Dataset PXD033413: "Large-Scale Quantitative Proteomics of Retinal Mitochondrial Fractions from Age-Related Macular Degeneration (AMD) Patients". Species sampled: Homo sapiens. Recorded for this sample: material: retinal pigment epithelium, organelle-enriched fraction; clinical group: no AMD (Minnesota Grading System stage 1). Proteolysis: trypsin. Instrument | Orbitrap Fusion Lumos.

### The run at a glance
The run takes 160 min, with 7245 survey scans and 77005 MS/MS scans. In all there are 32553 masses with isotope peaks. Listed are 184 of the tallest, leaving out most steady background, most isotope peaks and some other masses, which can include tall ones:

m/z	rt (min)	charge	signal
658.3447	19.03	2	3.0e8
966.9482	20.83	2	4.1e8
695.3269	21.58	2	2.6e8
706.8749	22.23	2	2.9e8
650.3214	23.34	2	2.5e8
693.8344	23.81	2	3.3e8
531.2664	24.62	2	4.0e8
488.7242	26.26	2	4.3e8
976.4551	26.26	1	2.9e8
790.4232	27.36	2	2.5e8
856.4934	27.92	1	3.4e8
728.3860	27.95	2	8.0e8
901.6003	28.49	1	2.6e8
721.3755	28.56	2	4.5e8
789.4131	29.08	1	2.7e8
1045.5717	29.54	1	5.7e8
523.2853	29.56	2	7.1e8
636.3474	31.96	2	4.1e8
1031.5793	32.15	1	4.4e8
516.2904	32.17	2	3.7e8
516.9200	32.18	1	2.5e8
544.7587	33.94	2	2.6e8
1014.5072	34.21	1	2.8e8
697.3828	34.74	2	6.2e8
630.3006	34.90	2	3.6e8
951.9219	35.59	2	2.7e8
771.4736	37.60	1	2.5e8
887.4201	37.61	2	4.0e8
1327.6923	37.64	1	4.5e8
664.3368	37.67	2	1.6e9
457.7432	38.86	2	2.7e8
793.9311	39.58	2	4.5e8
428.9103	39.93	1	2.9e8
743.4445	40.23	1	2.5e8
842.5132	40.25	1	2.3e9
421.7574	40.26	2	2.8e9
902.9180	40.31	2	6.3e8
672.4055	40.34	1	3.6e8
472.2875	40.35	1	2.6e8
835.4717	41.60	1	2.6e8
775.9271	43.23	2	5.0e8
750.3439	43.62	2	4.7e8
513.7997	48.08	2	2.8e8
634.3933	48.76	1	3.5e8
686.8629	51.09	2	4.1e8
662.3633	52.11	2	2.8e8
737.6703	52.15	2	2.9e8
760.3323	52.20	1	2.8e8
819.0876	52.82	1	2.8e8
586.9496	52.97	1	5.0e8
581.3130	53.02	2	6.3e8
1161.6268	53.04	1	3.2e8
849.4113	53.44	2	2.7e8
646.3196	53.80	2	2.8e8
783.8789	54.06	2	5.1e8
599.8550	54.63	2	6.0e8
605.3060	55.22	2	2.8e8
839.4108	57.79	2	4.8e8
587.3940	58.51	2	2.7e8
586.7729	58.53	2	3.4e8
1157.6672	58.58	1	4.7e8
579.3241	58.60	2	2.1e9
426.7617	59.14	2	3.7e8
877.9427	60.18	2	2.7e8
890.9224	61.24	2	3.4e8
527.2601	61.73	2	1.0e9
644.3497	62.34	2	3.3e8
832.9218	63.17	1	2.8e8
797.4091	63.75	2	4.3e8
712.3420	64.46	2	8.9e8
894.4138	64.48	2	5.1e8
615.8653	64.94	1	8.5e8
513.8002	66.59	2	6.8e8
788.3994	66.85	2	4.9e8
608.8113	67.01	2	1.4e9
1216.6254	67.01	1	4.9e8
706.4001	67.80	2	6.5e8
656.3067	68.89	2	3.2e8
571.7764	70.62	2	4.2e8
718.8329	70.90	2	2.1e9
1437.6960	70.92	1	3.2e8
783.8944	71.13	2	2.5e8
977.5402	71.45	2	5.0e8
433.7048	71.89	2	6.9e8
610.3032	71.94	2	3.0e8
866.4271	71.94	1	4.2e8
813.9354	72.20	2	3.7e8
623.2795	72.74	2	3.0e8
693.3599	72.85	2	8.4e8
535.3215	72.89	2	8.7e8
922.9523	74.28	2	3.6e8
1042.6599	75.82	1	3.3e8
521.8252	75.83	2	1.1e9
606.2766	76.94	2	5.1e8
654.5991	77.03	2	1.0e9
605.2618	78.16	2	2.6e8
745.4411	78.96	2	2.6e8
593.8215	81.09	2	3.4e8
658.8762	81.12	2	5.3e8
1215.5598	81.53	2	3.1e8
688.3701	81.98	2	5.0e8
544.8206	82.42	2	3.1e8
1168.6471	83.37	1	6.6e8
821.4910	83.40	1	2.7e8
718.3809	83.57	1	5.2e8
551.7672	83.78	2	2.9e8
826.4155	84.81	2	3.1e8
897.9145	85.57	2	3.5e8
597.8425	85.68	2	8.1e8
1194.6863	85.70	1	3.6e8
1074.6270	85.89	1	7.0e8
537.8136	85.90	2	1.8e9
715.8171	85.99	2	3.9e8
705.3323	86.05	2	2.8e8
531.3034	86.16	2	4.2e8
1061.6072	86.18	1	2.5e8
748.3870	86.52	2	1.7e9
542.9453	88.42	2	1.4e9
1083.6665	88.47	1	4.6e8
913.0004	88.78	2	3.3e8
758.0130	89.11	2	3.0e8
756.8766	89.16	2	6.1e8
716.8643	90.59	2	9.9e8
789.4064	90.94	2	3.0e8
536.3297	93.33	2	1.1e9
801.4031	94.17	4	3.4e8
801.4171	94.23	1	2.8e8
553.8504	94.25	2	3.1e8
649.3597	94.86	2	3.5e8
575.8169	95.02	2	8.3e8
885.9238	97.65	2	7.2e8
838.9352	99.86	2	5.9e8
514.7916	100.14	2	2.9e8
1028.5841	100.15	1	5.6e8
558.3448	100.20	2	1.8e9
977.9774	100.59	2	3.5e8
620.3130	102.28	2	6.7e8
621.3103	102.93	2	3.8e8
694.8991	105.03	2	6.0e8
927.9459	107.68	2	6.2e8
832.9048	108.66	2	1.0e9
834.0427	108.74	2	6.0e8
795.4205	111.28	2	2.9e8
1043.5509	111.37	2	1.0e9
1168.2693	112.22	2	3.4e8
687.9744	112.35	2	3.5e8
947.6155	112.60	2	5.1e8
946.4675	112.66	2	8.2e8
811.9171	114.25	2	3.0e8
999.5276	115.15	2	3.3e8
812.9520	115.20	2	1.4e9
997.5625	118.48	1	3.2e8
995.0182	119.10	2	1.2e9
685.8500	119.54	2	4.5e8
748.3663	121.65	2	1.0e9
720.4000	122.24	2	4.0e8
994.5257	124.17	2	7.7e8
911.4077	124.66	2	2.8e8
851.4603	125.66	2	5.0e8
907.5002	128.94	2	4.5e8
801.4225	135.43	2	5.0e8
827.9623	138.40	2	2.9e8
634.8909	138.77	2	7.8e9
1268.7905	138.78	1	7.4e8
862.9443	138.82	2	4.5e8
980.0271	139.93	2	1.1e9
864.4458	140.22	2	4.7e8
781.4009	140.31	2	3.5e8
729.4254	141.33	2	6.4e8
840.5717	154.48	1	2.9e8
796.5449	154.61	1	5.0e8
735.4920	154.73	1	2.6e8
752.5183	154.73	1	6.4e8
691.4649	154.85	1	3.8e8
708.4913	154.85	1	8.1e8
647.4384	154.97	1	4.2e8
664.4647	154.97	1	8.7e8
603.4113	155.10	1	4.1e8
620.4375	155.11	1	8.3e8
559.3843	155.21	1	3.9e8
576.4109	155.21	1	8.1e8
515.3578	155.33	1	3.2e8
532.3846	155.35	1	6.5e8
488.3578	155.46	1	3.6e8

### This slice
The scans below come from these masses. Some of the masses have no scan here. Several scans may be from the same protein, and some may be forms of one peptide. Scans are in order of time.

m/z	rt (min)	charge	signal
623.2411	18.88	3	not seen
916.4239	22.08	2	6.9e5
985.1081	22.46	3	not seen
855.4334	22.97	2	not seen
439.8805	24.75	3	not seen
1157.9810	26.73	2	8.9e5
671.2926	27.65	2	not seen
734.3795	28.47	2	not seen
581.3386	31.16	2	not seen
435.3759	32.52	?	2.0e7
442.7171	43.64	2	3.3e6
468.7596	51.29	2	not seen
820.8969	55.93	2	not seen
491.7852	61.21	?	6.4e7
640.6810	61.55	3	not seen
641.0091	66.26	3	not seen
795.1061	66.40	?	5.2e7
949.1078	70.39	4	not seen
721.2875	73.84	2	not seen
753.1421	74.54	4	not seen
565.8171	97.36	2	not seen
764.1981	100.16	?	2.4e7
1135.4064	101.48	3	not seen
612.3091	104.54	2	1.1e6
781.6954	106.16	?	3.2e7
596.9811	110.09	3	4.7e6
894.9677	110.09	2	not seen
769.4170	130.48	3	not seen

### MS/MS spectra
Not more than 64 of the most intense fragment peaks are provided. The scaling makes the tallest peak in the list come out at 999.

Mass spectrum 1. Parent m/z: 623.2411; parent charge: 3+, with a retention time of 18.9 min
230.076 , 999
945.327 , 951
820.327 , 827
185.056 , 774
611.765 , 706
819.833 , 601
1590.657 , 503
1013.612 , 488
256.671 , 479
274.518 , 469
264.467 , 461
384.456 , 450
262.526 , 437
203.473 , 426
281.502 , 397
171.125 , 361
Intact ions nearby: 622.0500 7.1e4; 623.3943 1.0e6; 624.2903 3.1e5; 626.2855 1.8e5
Shortlist:
1. DNGDEDGC(cam)ESGPHDVHK 60%
From: Low-density lipoprotein receptor-related protein 2 (LRP2, P98164), if the peptide is right
Fragment ions: 230.076 is b2 | 611.765 is y11^2+ | 819.833 is y15^2+

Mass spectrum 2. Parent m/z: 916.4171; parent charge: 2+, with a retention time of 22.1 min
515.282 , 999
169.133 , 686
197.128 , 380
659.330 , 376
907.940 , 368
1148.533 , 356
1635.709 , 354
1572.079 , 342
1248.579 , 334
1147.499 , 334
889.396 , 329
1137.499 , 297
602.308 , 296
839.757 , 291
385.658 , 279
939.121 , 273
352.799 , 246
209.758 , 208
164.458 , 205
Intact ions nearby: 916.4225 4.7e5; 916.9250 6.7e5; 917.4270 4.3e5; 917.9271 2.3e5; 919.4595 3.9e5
Shortlist:
1. PVSGQDTSGNTEGSPAAEK 90%
From: Chloride channel CLIC-like protein 1 (CLCC1, Q96S66)
Fragment ions: 515.282 is y5 | 169.133 is a2 | 197.128 is b2 | 659.330 is y7 | 1635.709 is y17 | 1248.579 is y13 | 602.308 is y6

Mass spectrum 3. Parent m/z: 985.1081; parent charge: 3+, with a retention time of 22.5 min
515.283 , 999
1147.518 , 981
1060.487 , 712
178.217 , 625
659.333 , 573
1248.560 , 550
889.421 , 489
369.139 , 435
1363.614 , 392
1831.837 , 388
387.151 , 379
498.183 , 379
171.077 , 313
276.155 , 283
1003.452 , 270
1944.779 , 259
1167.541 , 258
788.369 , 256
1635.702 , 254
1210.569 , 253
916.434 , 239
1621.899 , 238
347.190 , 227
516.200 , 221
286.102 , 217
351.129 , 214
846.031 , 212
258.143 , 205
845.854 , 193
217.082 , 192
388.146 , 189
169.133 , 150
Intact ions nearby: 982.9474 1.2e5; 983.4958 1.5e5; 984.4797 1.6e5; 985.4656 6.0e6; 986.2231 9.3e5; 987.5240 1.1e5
Relative to scan 2, this peptide measures about 1121.48 Da heavier. The peaks in common include that scan's y5, y7, y13 and y17.
Shortlist:
1. ESSTESSQSAKPVSGQDTSGNTEGSPAAEK 99%
From: Chloride channel CLIC-like protein 1 (CLCC1, Q96S66)
Fragment ions: 515.283 is y5 | 1147.518 is y12 | 1060.487 is y11 | 659.333 is y7 | 1248.560 is y13 | 889.421 is y9 | 1831.837 is y19 | 387.151 is b4-H2O | 276.155 is y2 | 1003.452 is y10 | 788.369 is y8 | 1635.702 is y17 | 1210.569 is y25^2+ | 347.190 is y3 | 516.200 is b5-H2O | 286.102 is b3-H2O | 258.143 is y5^2+ | 217.082 is b2 | 388.146 is internal-SGQD

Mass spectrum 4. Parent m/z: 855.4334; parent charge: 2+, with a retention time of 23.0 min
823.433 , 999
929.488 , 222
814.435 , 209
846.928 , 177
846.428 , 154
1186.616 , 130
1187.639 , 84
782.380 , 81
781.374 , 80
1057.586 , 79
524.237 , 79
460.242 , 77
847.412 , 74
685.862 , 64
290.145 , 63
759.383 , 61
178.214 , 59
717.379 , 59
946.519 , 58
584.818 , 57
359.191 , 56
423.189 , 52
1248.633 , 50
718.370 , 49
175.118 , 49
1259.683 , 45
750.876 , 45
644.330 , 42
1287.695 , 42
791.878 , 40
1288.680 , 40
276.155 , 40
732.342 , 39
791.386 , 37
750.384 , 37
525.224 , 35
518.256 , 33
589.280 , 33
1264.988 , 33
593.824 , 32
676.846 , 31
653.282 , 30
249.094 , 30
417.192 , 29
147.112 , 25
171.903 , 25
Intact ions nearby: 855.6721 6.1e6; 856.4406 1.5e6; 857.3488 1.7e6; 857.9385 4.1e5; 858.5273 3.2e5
Shortlist:
1. LGGK(me3)LSSEDKETM(ox)EK 35%
From: Endoplasmic reticulum chaperone BiP (HSPA5, P11021), if the peptide is right
Fragment ions: 823.433 is precursor-CH4SO^2+ | 929.488 is b9 | 846.928 is precursor-NH3^2+ | 846.428 is precursor-H2O^2+ | 1186.616 is b11 | 782.380 is b14^2+ | 781.374 is y6 | 1057.586 is b10 | 524.237 is y4 | 460.242 is y4-CH4SO | 717.379 is y6-CH4SO | 584.818 is b11-H2O^2+ | 359.191 is y3-CH4SO | 423.189 is y3 | 1259.683 is a12 | 644.330 is b12^2+ | 1287.695 is b12 | 276.155 is y2 | 589.280 is y5-CH4SO | 593.824 is b11^2+ | 653.282 is y5 | 147.112 is y1

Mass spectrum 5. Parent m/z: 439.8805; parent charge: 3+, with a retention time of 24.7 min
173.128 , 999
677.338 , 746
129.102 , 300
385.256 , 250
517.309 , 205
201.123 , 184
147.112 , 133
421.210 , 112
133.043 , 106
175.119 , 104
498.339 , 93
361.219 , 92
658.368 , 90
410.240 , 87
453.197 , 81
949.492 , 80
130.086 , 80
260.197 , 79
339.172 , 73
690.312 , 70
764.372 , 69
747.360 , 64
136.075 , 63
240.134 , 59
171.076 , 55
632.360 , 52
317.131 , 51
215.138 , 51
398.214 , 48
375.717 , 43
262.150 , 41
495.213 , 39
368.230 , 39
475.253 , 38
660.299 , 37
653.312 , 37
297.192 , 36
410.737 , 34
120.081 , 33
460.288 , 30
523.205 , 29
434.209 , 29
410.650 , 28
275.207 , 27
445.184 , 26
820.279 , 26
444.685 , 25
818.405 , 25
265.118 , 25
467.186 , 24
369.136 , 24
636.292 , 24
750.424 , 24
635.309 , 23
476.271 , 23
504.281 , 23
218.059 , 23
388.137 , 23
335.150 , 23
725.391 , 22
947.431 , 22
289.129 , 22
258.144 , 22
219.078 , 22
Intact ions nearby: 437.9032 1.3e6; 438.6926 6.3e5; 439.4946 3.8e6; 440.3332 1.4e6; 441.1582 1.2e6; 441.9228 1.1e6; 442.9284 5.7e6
Shortlist:
1. C(cam)KN(-nh3)HHC(cam)IPLR 75%
From: Low-density lipoprotein receptor-related protein 2 (LRP2, P98164), if the peptide is right
Fragment ions: 385.256 is y3 | 133.043 is a1 | 175.119 is y1 | 498.339 is y4 | 658.368 is y5 | 398.214 is y6^2+ | 495.213 is a4 | 368.230 is y3-NH3 | 523.205 is b4 | 434.209 is precursor-NH3^3+ | 410.650 is b6^2+ | 820.279 is b6 | 467.186 is b7^2+ | 289.129 is b2

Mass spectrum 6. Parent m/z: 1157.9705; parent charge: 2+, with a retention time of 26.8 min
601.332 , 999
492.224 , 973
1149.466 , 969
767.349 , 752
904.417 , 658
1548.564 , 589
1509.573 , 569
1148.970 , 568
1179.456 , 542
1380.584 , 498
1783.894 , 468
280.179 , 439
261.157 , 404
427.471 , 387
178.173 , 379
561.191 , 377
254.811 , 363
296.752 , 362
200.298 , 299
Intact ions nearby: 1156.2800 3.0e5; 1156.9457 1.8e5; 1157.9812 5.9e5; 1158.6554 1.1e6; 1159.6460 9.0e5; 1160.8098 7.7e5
Shortlist:
1. LLC(cam)ENHHC(cam)DSNEWQC(cam)ANK 90%
From: Low-density lipoprotein receptor-related protein 2 (LRP2, P98164)
Fragment ions: 492.224 is y4 | 1149.466 is precursor-NH3^2+ | 767.349 is b6 | 904.417 is b7 | 1509.573 is b12 | 1148.970 is precursor-H2O^2+ | 1179.456 is b9 | 261.157 is y2

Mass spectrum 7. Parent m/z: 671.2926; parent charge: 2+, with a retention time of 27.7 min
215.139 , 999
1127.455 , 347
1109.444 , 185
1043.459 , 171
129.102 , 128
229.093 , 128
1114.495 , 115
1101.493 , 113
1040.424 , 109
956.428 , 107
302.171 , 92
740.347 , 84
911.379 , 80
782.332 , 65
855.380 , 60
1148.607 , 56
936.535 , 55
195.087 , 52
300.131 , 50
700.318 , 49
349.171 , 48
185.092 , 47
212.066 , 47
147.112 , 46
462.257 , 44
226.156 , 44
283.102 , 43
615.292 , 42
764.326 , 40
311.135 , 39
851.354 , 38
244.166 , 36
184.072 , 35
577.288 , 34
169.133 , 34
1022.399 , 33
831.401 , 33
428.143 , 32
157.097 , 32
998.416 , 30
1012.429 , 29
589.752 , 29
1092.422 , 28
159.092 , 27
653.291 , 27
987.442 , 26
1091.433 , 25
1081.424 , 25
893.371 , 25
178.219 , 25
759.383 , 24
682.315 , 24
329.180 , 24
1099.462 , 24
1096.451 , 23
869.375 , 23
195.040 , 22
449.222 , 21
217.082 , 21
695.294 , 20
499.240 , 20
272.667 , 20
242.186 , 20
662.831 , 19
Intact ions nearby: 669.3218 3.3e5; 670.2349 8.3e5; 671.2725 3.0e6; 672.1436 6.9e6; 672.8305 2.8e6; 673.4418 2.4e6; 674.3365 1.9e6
Shortlist:
1. DTD(-h2o)GGPKEEESPV 70%
2. D(-h2o)TDGGPKEEESPV 5%
From: Monocarboxylate transporter 1 (SLC16A1, P53985), if the peptide is right
Fragment ions for the leading candidate: 215.139 is y2 | 1127.455 is b11 | 1109.444 is b11-H2O | 1040.424 is b10 | 302.171 is y3 | 911.379 is b9 | 782.332 is b8 | 700.318 is internal-PKEEES | 185.092 is internal-SP | 212.066 is internal-D(-h2o)GG | 226.156 is internal-PK | 764.326 is b8-H2O | 1022.399 is b10-H2O | 428.143 is b5 | 157.097 is internal-SP-CO | 1012.429 is a10 | 653.291 is b7 | 893.371 is b9-H2O | 1099.462 is a11 | 449.222 is y8-NH3^2+ | 217.082 is b2

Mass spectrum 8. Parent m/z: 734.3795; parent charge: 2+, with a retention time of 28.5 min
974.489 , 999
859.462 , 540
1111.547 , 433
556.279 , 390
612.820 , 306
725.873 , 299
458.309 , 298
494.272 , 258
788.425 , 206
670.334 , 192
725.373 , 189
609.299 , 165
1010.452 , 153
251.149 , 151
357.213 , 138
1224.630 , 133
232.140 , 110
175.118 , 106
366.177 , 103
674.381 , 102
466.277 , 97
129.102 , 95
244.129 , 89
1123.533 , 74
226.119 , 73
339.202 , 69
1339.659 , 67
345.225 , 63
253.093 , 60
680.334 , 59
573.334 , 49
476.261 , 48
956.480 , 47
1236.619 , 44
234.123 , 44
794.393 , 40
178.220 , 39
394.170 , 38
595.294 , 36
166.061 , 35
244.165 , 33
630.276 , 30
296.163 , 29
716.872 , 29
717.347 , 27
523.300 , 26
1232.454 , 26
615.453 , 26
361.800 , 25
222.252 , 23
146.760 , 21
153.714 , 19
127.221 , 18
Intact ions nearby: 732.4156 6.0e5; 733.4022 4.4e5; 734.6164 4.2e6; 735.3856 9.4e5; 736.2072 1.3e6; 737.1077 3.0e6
Shortlist:
1. KDLHDANTDLIGR 99%
From: Monocarboxylate transporter 1 (SLC16A1, P53985)
Fragment ions: 974.489 is y9 | 859.462 is y8 | 1111.547 is y10 | 556.279 is y10^2+ | 612.820 is y11^2+ | 725.873 is precursor-NH3^2+ | 458.309 is y4 | 494.272 is b4 | 788.425 is y7 | 670.334 is y12^2+ | 725.373 is precursor-H2O^2+ | 609.299 is b5 | 1010.452 is b9 | 251.149 is internal-LH | 357.213 is b3 | 1224.630 is y11 | 232.140 is y2 | 175.118 is y1 | 366.177 is internal-DLH | 674.381 is y6 | 466.277 is a4 | 244.129 is b2 | 1123.533 is b10 | 226.119 is b2-H2O | 339.202 is b3-H2O | 1339.659 is y12 | 345.225 is y3 | 253.093 is internal-HD | 680.334 is b6 | 573.334 is y5 | 476.261 is b4-H2O | 956.480 is y9-H2O | 1236.619 is b11

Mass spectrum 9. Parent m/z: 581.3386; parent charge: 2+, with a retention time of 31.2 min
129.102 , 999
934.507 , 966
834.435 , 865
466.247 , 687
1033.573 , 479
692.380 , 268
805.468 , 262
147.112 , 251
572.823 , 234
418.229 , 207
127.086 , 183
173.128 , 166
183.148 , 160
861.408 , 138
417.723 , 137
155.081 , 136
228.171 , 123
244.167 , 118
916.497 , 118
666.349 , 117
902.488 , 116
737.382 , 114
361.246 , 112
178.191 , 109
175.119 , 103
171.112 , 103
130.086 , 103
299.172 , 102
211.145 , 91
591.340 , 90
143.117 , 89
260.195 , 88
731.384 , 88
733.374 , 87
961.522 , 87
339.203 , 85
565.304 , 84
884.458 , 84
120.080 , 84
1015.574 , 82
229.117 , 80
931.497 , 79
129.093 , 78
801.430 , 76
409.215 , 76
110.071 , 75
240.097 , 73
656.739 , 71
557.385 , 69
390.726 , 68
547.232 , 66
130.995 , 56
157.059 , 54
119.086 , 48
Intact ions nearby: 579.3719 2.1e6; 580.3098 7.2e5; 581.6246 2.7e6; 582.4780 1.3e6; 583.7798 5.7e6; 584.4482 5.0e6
Shortlist:
1. KVEITTETIK 99%
From: GPI-anchor transamidase (PIGK, Q92643)
Fragment ions: 129.102 is y1-H2O | 934.507 is y8 | 1033.573 is y9 | 692.380 is y6 | 805.468 is y7 | 147.112 is y1 | 572.823 is precursor-NH3^2+ | 228.171 is b2 | 916.497 is y8-H2O | 902.488 is b8 | 361.246 is y3 | 130.086 is y1-NH3 | 211.145 is b2-NH3 | 591.340 is y5 | 260.195 is y2 | 339.203 is b3-H2O | 884.458 is b8-H2O | 1015.574 is b9 | 801.430 is b7

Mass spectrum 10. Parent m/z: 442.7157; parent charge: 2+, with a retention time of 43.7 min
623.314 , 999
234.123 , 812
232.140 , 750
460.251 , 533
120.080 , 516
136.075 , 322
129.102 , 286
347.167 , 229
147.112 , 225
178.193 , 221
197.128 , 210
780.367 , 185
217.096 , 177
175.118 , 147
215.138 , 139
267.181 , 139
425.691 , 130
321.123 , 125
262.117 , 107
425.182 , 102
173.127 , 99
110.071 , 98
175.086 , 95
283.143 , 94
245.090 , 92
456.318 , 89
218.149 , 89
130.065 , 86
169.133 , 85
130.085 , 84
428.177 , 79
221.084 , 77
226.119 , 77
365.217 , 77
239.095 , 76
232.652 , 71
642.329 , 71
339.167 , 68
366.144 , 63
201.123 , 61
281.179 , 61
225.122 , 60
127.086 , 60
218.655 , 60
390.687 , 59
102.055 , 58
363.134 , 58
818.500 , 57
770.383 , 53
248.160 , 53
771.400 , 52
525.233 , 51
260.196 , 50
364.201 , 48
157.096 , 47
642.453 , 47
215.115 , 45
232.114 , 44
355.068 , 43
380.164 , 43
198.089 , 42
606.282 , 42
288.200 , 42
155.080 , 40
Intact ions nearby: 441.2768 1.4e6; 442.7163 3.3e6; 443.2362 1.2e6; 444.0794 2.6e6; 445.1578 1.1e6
Shortlist:
1. NFYLDGR 99%
From: Insulin receptor (INSR, P06213)
Fragment ions: 623.314 is y5 | 234.123 is a2 | 232.140 is y2 | 460.251 is y4 | 120.080 is immonium F | 136.075 is immonium Y | 347.167 is y3 | 175.118 is y1 | 262.117 is b2 | 425.182 is b3 | 245.090 is b2-NH3 | 770.383 is y6 | 215.115 is y2-NH3 | 606.282 is y5-NH3

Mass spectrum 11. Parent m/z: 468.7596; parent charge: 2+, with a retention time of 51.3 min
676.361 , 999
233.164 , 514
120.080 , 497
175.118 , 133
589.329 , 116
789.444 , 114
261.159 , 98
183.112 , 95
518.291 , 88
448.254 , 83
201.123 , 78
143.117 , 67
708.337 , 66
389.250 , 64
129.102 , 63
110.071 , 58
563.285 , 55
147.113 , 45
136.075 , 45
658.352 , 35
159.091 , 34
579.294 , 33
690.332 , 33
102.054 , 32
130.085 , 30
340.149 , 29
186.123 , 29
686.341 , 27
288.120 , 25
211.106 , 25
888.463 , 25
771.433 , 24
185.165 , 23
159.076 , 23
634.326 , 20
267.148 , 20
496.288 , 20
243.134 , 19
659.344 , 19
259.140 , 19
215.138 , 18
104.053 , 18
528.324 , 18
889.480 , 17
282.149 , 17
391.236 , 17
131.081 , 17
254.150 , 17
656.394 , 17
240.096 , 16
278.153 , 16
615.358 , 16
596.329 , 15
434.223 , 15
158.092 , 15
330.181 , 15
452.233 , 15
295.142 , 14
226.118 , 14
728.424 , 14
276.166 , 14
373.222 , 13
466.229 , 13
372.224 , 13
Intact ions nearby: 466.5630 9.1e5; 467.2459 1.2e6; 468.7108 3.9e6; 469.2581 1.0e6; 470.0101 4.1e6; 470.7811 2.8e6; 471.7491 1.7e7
Shortlist:
1. FLSAELTR 99%
From: Transmembrane anterior posterior transformation protein 1 homolog (TAPT1, Q6NXT6)
Fragment ions: 676.361 is y6 | 233.164 is a2 | 120.080 is immonium F | 175.118 is y1 | 589.329 is y5 | 789.444 is y7 | 261.159 is b2 | 183.112 is internal-LS-H2O | 518.291 is y4 | 201.123 is internal-LS | 389.250 is y3 | 658.352 is y6-H2O | 102.054 is immonium E | 288.120 is internal-SAE | 771.433 is y7-H2O | 159.076 is internal-SA | 243.134 is internal-EL | 259.140 is y2-NH3 | 215.138 is internal-LT | 131.081 is internal-SA-CO | 158.092 is y1-NH3 | 330.181 is b3-H2O | 276.166 is y2 | 372.224 is y3-NH3

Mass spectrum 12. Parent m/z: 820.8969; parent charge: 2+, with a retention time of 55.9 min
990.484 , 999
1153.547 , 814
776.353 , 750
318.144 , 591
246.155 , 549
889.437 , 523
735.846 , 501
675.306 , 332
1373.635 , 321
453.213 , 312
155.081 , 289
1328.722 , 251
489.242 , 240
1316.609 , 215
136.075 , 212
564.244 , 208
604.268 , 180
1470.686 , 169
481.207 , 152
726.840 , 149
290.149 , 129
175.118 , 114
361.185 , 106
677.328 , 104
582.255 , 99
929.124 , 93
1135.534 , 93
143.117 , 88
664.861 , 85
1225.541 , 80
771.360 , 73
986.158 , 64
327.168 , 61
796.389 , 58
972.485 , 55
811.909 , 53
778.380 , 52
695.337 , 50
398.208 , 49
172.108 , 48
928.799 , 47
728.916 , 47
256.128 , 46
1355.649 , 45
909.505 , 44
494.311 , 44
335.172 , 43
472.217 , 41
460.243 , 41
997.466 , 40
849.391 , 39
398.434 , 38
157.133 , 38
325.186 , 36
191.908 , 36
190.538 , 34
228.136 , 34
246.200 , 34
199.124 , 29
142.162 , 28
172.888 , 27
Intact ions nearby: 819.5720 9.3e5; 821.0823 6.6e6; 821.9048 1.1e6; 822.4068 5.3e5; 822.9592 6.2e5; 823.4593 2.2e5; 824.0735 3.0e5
Shortlist:
1. VAPGYYTLTADQDAR 99%
From: Integrin beta-4 (ITGB4, P16144)
Fragment ions: 990.484 is y9 | 1153.547 is y10 | 776.353 is y7 | 318.144 is internal-PGY | 246.155 is y2 | 889.437 is y8 | 735.846 is y13^2+ | 675.306 is y6 | 1373.635 is y12 | 155.081 is internal-PG | 489.242 is y4 | 1316.609 is y11 | 136.075 is immonium Y | 604.268 is y5 | 1470.686 is y13 | 481.207 is internal-PGYY | 726.840 is y13-H2O^2+ | 175.118 is y1 | 361.185 is y3 | 582.255 is internal-PGYYT | 1135.534 is y10-H2O | 143.117 is a2 | 771.360 is y14^2+ | 695.337 is internal-PGYYTL | 472.217 is y4-NH3 | 325.186 is b4

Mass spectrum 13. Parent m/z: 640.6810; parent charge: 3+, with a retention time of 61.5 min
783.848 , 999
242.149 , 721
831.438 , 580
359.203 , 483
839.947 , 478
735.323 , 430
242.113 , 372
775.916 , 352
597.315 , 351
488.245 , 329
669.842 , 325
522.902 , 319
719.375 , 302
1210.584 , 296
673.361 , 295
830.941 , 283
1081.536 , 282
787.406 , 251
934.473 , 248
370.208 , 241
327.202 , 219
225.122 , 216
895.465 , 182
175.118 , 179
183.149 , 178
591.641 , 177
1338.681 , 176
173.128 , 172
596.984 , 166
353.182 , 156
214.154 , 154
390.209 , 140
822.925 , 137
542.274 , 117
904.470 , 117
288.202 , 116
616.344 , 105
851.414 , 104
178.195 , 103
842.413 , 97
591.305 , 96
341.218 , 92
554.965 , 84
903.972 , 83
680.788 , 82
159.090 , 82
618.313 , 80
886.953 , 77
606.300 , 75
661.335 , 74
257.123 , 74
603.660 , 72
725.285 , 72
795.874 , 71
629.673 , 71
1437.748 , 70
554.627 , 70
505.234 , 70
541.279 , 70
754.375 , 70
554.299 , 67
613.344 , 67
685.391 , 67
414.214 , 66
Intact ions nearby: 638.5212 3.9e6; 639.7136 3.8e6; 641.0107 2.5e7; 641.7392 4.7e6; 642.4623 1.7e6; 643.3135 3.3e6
Shortlist:
1. IQQLVKEFFNGKEPSR 99%
From: Endoplasmic reticulum chaperone BiP (HSPA5, P11021)
Fragment ions: 242.149 is b2 | 831.438 is y14-NH3^2+ | 359.203 is y3 | 839.947 is y14^2+ | 775.916 is y13^2+ | 488.245 is y4 | 669.842 is y11^2+ | 719.375 is y12^2+ | 1210.584 is y10 | 673.361 is y6 | 830.941 is y14-H2O^2+ | 1081.536 is y9 | 787.406 is y7 | 934.473 is y8 | 370.208 is b3 | 225.122 is b2-NH3 | 895.465 is y15-NH3^2+ | 175.118 is y1 | 1338.681 is y11 | 353.182 is b3-NH3 | 214.154 is a2 | 904.470 is y15^2+ isotope | 616.344 is y5 | 341.218 is internal-QLV | 903.972 is y15^2+ | 661.335 is y11-NH3^2+ | 257.123 is internal-QQ | 1437.748 is y12 | 541.279 is y9^2+
Probable co-eluting peptide: SGPLPPGGWDDSHLDSAGR (3+, m/z 640.96): 242.113 is b3 | 390.209 is y4 | 505.234 is y5 | 842.413 is y8

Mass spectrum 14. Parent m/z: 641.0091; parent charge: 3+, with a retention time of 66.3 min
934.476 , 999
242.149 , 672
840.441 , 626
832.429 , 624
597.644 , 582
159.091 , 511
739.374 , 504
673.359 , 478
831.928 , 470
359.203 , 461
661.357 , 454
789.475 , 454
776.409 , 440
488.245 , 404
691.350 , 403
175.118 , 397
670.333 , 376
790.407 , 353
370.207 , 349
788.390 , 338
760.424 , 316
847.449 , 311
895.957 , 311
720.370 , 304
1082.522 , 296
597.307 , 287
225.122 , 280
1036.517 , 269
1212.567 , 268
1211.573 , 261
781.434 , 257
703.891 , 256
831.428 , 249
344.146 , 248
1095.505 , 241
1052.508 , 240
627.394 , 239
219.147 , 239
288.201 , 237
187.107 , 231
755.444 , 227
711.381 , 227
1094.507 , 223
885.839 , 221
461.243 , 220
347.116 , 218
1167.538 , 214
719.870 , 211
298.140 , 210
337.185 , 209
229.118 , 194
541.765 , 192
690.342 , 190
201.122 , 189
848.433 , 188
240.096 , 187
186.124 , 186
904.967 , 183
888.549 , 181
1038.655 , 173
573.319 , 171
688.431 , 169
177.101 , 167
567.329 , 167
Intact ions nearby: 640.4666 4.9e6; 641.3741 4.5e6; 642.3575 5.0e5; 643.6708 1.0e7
Relative to scan 13, this peptide measures about 0.98 Da heavier. Recurring here: that scan's b2, b3, y1, y3, y4 and y6. Shifted by that mass, divided by the ion's charge: that scan's y7 to 788.390, y9 to 1082.522, y9^2+ to 541.765, y10 to 1211.573, y11^2+ to 670.333.
Shortlist:
1. IQQLVKEFFN(deam)GKEPSR 98%
From: Endoplasmic reticulum chaperone BiP (HSPA5, P11021)
Fragment ions: 242.149 is b2 | 840.441 is y14^2+ | 832.429 is y14-NH3^2+ isotope | 673.359 is y6 | 831.928 is y14-NH3^2+ | 359.203 is y3 | 776.409 is y13^2+ | 488.245 is y4 | 175.118 is y1 | 670.333 is y11^2+ | 370.207 is b3 | 788.390 is y7 | 895.957 is y15-NH3^2+ | 720.370 is y12^2+ isotope | 1082.522 is y9 | 225.122 is b2-NH3 | 1212.567 is y10 isotope | 1211.573 is y10 | 831.428 is y14-H2O^2+ | 719.870 is y12^2+ | 337.185 is y6^2+ | 541.765 is y9^2+

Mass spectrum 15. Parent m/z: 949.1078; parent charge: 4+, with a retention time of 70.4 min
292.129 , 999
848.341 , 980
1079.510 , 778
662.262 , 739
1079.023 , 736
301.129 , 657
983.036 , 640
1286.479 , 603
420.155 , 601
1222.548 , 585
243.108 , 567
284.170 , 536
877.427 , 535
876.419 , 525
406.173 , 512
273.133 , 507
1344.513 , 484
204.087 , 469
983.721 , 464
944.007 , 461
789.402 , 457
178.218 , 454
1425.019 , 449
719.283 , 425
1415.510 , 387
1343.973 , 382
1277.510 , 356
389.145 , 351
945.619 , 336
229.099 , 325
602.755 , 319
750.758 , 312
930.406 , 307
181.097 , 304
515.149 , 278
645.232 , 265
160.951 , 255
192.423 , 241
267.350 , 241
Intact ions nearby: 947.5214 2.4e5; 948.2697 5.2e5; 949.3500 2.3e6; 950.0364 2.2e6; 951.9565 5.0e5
Shortlist:
1. C(pyrocam)IYQNWVC(cam)DGEDDC(cam)KDNGDEDGC(cam)ESGPHDVHK 40%
From: Low-density lipoprotein receptor-related protein 2 (LRP2, P98164), if the peptide is right
Fragment ions: 848.341 is b6 | 662.262 is b5 | 1286.479 is y23^2+ | 420.155 is b3 | 1222.548 is y11 | 284.170 is y2 | 877.427 is y8 isotope | 876.419 is y8 | 406.173 is internal-YQN | 789.402 is y7 | 719.283 is y19^3+ | 1415.510 is y25-NH3^2+ | 1343.973 is y24^2+ | 229.099 is a2 | 602.755 is y11-H2O^2+ | 645.232 is b5-NH3

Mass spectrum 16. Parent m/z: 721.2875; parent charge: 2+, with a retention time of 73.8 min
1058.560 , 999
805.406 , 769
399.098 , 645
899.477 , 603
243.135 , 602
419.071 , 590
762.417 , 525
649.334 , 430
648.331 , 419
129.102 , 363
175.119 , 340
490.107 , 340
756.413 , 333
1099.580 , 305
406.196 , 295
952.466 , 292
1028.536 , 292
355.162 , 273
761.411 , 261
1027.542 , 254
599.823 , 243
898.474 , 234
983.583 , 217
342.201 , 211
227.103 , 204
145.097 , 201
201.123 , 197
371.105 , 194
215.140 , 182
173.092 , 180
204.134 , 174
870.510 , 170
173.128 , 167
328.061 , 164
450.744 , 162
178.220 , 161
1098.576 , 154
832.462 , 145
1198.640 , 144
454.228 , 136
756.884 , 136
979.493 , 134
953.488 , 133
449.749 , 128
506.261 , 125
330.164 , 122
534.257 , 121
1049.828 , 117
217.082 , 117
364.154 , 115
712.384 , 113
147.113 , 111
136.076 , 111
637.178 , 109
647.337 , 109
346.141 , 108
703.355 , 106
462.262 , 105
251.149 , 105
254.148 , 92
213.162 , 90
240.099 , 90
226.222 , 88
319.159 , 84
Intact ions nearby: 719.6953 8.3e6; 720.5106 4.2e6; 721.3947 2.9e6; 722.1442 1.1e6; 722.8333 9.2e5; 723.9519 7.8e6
Shortlist:
1. C(pyrocam)DC(cam)AFGTLQSDGK 75%
From: Low-density lipoprotein receptor-related protein 2 (LRP2, P98164), if the peptide is right
Fragment ions: 805.406 is y8 | 419.071 is b3 | 129.102 is y1-H2O | 490.107 is b4 | 406.196 is y4 | 952.466 is y9 | 204.134 is y2 | 534.257 is y5 | 147.113 is y1 | 637.178 is b5 | 647.337 is y6 | 319.159 is y3

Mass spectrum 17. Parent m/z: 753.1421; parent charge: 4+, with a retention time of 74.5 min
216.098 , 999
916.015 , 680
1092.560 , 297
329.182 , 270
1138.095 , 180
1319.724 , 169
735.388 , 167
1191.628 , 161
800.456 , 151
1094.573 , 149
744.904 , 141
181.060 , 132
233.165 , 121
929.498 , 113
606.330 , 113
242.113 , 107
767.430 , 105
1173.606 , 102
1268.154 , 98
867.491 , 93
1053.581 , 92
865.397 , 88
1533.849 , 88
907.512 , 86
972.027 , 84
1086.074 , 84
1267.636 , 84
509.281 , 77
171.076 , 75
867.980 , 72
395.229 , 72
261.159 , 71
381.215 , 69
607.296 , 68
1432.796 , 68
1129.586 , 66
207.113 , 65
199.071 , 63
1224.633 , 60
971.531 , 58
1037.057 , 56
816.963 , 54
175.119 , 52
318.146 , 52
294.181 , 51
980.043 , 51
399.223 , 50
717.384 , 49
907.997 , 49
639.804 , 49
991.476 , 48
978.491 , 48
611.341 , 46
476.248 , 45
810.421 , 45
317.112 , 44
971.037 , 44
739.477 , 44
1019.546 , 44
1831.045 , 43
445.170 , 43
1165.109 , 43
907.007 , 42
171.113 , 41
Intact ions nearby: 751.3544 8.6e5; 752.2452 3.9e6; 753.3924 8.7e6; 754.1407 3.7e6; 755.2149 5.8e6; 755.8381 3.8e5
Shortlist:
1. SQIFSTASDNQPTVTIKVYEGERPLTK 99%
From: Endoplasmic reticulum chaperone BiP (HSPA5, P11021)
Fragment ions: 216.098 is b2 | 916.015 is y16^2+ | 1092.560 is y9 | 329.182 is b3 | 1138.095 is y20^2+ | 1319.724 is y11 | 1191.628 is y10 | 800.456 is y7 | 1094.573 is y19^2+ | 233.165 is internal-IF-CO | 929.498 is y8 | 767.430 is y13^2+ | 1173.606 is y21^2+ | 867.491 is y15^2+ | 1533.849 is y13 | 907.512 is y16-NH3^2+ | 972.027 is y17-NH3^2+ isotope | 1086.074 is y19-NH3^2+ | 1267.636 is y23^2+ | 261.159 is internal-IF | 1432.796 is y12 | 1129.586 is y20-NH3^2+ | 199.071 is b2-NH3 | 971.531 is y17-NH3^2+ | 1037.057 is y18^2+ | 816.963 is y14^2+ | 980.043 is y17^2+ | 399.223 is internal-PTVT | 476.248 is b4 | 971.037 is y17-H2O^2+ | 1165.109 is y21-NH3^2+ | 907.007 is y16-H2O^2+

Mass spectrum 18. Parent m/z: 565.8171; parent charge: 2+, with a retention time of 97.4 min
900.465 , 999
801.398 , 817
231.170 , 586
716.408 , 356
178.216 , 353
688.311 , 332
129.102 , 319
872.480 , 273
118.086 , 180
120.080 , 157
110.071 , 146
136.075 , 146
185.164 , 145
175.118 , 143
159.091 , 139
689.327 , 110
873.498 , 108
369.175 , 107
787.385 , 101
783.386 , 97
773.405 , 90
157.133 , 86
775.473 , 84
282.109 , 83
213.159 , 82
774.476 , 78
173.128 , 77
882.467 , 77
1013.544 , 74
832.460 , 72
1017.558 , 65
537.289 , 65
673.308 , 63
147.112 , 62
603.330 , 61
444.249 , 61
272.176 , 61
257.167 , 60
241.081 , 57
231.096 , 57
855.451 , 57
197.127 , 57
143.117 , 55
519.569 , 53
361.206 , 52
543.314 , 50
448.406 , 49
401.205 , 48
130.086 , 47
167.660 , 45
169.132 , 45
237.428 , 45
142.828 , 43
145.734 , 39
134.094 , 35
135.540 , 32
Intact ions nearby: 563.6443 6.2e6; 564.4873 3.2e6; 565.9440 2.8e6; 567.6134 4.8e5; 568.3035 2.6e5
Shortlist:
1. KSDIDEIVLV 99%
From: Endoplasmic reticulum chaperone BiP (HSPA5, P11021)
Fragment ions: 900.465 is b8 | 801.398 is b7 | 231.170 is y2 | 688.311 is b6 | 118.086 is y1 | 783.386 is b7-H2O | 773.405 is a7 | 213.159 is y2-H2O | 882.467 is b8-H2O | 1013.544 is b9 | 444.249 is b4 | 401.205 is b7^2+

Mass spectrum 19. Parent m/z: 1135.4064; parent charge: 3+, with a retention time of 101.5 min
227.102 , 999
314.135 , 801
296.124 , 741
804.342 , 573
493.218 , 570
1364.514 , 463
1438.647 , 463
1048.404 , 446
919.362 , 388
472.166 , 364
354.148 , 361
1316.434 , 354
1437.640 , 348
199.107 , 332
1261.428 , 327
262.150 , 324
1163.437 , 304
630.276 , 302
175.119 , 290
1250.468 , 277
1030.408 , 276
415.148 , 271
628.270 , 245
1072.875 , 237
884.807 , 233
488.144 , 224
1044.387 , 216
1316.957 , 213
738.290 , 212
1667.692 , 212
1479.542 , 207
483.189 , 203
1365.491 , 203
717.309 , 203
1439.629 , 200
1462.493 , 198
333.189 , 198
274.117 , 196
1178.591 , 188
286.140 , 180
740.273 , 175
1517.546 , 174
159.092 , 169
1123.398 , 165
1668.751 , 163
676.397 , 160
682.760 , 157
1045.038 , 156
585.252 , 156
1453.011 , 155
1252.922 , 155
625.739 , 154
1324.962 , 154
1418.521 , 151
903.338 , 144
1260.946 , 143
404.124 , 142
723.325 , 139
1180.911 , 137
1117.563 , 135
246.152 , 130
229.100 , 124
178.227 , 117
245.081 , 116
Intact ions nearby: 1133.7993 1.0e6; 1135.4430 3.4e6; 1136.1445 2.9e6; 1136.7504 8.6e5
Shortlist: no reliable match

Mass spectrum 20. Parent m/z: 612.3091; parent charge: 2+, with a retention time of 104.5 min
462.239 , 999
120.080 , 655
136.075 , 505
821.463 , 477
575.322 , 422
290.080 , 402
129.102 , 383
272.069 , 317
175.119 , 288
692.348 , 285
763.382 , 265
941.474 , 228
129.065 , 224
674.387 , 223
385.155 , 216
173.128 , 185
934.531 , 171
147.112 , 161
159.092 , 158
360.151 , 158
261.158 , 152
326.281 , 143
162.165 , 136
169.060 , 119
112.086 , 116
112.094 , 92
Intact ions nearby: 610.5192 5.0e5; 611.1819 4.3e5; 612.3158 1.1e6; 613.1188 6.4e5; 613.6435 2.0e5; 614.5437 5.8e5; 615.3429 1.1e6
Shortlist:
1. EC(cam)IFVIPSMK 99%
From: Isoform 5 of Transient receptor potential cation channel subfamily M member 1 (TRPM1, Q7Z4N2-5)
Fragment ions: 462.239 is y4 | 120.080 is immonium F | 821.463 is y7 | 575.322 is y5 | 290.080 is b2 | 129.102 is y1-H2O | 272.069 is b2-H2O | 674.387 is y6 | 385.155 is b3-H2O | 934.531 is y8 | 147.112 is y1 | 261.158 is internal-IF

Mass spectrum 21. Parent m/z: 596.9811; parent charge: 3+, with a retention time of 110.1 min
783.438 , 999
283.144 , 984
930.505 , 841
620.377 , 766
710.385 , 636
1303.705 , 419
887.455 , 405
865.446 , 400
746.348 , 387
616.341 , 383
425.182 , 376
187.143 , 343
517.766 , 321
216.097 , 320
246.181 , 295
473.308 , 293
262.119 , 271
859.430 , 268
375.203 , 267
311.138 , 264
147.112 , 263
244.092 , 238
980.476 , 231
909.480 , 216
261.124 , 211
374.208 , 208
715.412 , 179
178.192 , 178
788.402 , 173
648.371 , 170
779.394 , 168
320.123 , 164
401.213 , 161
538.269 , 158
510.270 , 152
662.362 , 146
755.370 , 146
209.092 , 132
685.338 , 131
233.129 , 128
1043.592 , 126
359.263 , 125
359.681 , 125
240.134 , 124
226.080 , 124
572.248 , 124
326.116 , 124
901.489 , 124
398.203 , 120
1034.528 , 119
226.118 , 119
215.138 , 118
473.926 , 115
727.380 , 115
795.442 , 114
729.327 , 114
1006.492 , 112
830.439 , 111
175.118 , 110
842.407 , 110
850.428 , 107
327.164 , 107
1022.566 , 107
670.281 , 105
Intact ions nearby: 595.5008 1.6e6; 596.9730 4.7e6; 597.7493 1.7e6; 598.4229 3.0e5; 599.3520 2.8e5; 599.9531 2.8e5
Shortlist:
1. NENKPYLFYFNIVK 99%
From: Choline transporter-like protein 2 (SLC44A2, Q8IWA5)
Fragment ions: 783.438 is y6 | 283.144 is b5-H2O^2+ | 930.505 is y7 | 620.377 is y5 | 1303.705 is y10 | 746.348 is b6 | 425.182 is internal-YFN | 216.097 is a2 | 246.181 is y2 | 473.308 is y4 | 262.119 is internal-FN | 859.430 is b7 | 375.203 is internal-FNI | 311.138 is internal-FY | 147.112 is y1 | 244.092 is b2 | 261.124 is internal-PY | 374.208 is internal-PYL | 538.269 is internal-YFNI | 233.129 is internal-PY-CO | 1043.592 is y8 | 359.263 is y3 | 226.080 is b2-H2O | 572.248 is internal-FYFN | 729.327 is b6-NH3 | 1006.492 is b8 | 842.407 is b7-NH3

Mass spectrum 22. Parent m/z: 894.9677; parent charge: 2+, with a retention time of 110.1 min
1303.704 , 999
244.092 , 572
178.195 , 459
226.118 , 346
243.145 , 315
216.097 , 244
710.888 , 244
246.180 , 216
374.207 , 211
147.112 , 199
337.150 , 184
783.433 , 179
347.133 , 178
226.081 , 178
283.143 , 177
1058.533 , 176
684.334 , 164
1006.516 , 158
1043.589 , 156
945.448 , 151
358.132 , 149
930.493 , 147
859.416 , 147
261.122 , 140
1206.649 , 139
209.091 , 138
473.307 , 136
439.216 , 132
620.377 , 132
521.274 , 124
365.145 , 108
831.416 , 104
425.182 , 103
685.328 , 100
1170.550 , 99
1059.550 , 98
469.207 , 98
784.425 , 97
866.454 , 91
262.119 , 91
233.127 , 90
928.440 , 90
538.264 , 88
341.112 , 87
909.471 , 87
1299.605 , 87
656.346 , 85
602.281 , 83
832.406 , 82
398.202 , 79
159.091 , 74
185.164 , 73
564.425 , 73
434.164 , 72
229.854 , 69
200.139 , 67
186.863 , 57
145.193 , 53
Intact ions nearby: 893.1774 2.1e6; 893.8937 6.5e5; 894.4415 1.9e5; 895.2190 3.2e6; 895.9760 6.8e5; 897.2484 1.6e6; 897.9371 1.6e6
The same neutral mass as scan 21, at another charge and at about the same time. The peaks in common include that scan's y1, y2, y4, y5, y6, y7, y8 and y10.
Shortlist:
1. NENKPYLFYFNIVK 99%
From: Choline transporter-like protein 2 (SLC44A2, Q8IWA5)
Fragment ions: 1303.704 is y10 | 244.092 is b2 | 243.145 is internal-NK | 216.097 is a2 | 246.180 is y2 | 374.207 is internal-PYL | 147.112 is y1 | 783.433 is y6 | 226.081 is b2-H2O | 684.334 is internal-PYLFY | 1043.589 is y8 | 358.132 is b3 | 930.493 is y7 | 859.416 is b7 | 261.122 is internal-PY | 1206.649 is y9 | 473.307 is y4 | 620.377 is y5 | 521.274 is internal-PYLF | 425.182 is internal-YFN | 469.207 is b4-NH3 | 262.119 is internal-FN | 233.127 is internal-PY-CO | 538.264 is internal-YFNI | 341.112 is b3-NH3 | 1299.605 is b10-NH3

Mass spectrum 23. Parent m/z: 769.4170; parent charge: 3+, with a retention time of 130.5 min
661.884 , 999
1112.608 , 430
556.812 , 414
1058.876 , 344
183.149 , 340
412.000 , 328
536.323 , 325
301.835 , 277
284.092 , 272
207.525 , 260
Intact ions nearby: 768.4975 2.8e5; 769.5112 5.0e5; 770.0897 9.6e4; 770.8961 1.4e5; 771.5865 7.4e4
Shortlist: unknown

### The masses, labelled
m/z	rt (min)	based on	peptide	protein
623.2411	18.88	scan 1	DNGDEDGC(cam)ESGPHDVHK (uncertain)	LRP2, if the peptide is right
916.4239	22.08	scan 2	PVSGQDTSGNTEGSPAAEK	CLCC1
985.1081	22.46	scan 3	ESSTESSQSAKPVSGQDTSGNTEGSPAAEK	CLCC1
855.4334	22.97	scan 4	LGGK(me3)LSSEDKETM(ox)EK (only a guess)	HSPA5, if the peptide is right
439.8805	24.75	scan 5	C(cam)KN(-nh3)HHC(cam)IPLR (uncertain)	LRP2, if the peptide is right
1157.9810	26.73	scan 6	LLC(cam)ENHHC(cam)DSNEWQC(cam)ANK	LRP2
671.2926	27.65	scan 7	DTD(-h2o)GGPKEEESPV (uncertain)	SLC16A1, if the peptide is right
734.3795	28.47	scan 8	KDLHDANTDLIGR	SLC16A1
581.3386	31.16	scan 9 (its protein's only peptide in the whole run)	KVEITTETIK	PIGK (rests on one peptide)
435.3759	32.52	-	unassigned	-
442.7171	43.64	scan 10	NFYLDGR	INSR
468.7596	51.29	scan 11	FLSAELTR	TAPT1
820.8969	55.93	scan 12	VAPGYYTLTADQDAR	ITGB4
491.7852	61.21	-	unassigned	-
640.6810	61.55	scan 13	IQQLVKEFFNGKEPSR	HSPA5
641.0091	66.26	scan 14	IQQLVKEFFN(deam)GKEPSR	HSPA5
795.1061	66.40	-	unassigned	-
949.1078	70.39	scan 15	C(pyrocam)IYQNWVC(cam)DGEDDC(cam)KDNGDEDGC(cam)ESGPHDVHK (only a guess)	LRP2, if the peptide is right
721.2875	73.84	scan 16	C(pyrocam)DC(cam)AFGTLQSDGK (uncertain)	LRP2, if the peptide is right
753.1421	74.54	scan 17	SQIFSTASDNQPTVTIKVYEGERPLTK	HSPA5
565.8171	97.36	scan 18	KSDIDEIVLV	HSPA5
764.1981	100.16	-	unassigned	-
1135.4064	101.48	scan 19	unassigned	-
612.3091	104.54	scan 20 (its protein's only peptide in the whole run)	EC(cam)IFVIPSMK	TRPM1 (rests on one peptide)
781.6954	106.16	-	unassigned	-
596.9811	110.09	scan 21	NENKPYLFYFNIVK	SLC44A2
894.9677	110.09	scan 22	NENKPYLFYFNIVK	SLC44A2
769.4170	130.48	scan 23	unassigned	-

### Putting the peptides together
- Scans 2 and 3: 2 peptides of Chloride channel CLIC-like protein 1 (CLCC1, Q96S66). These scans cover residues 485-514 of its 551 residues.
- Scans 13, 14, 17 and 18: 3 peptides of Endoplasmic reticulum chaperone BiP (HSPA5, P11021). These scans cover residues 353-362, 371-386 and 448-474 of its 654 residues. Scan 4 may belong here too.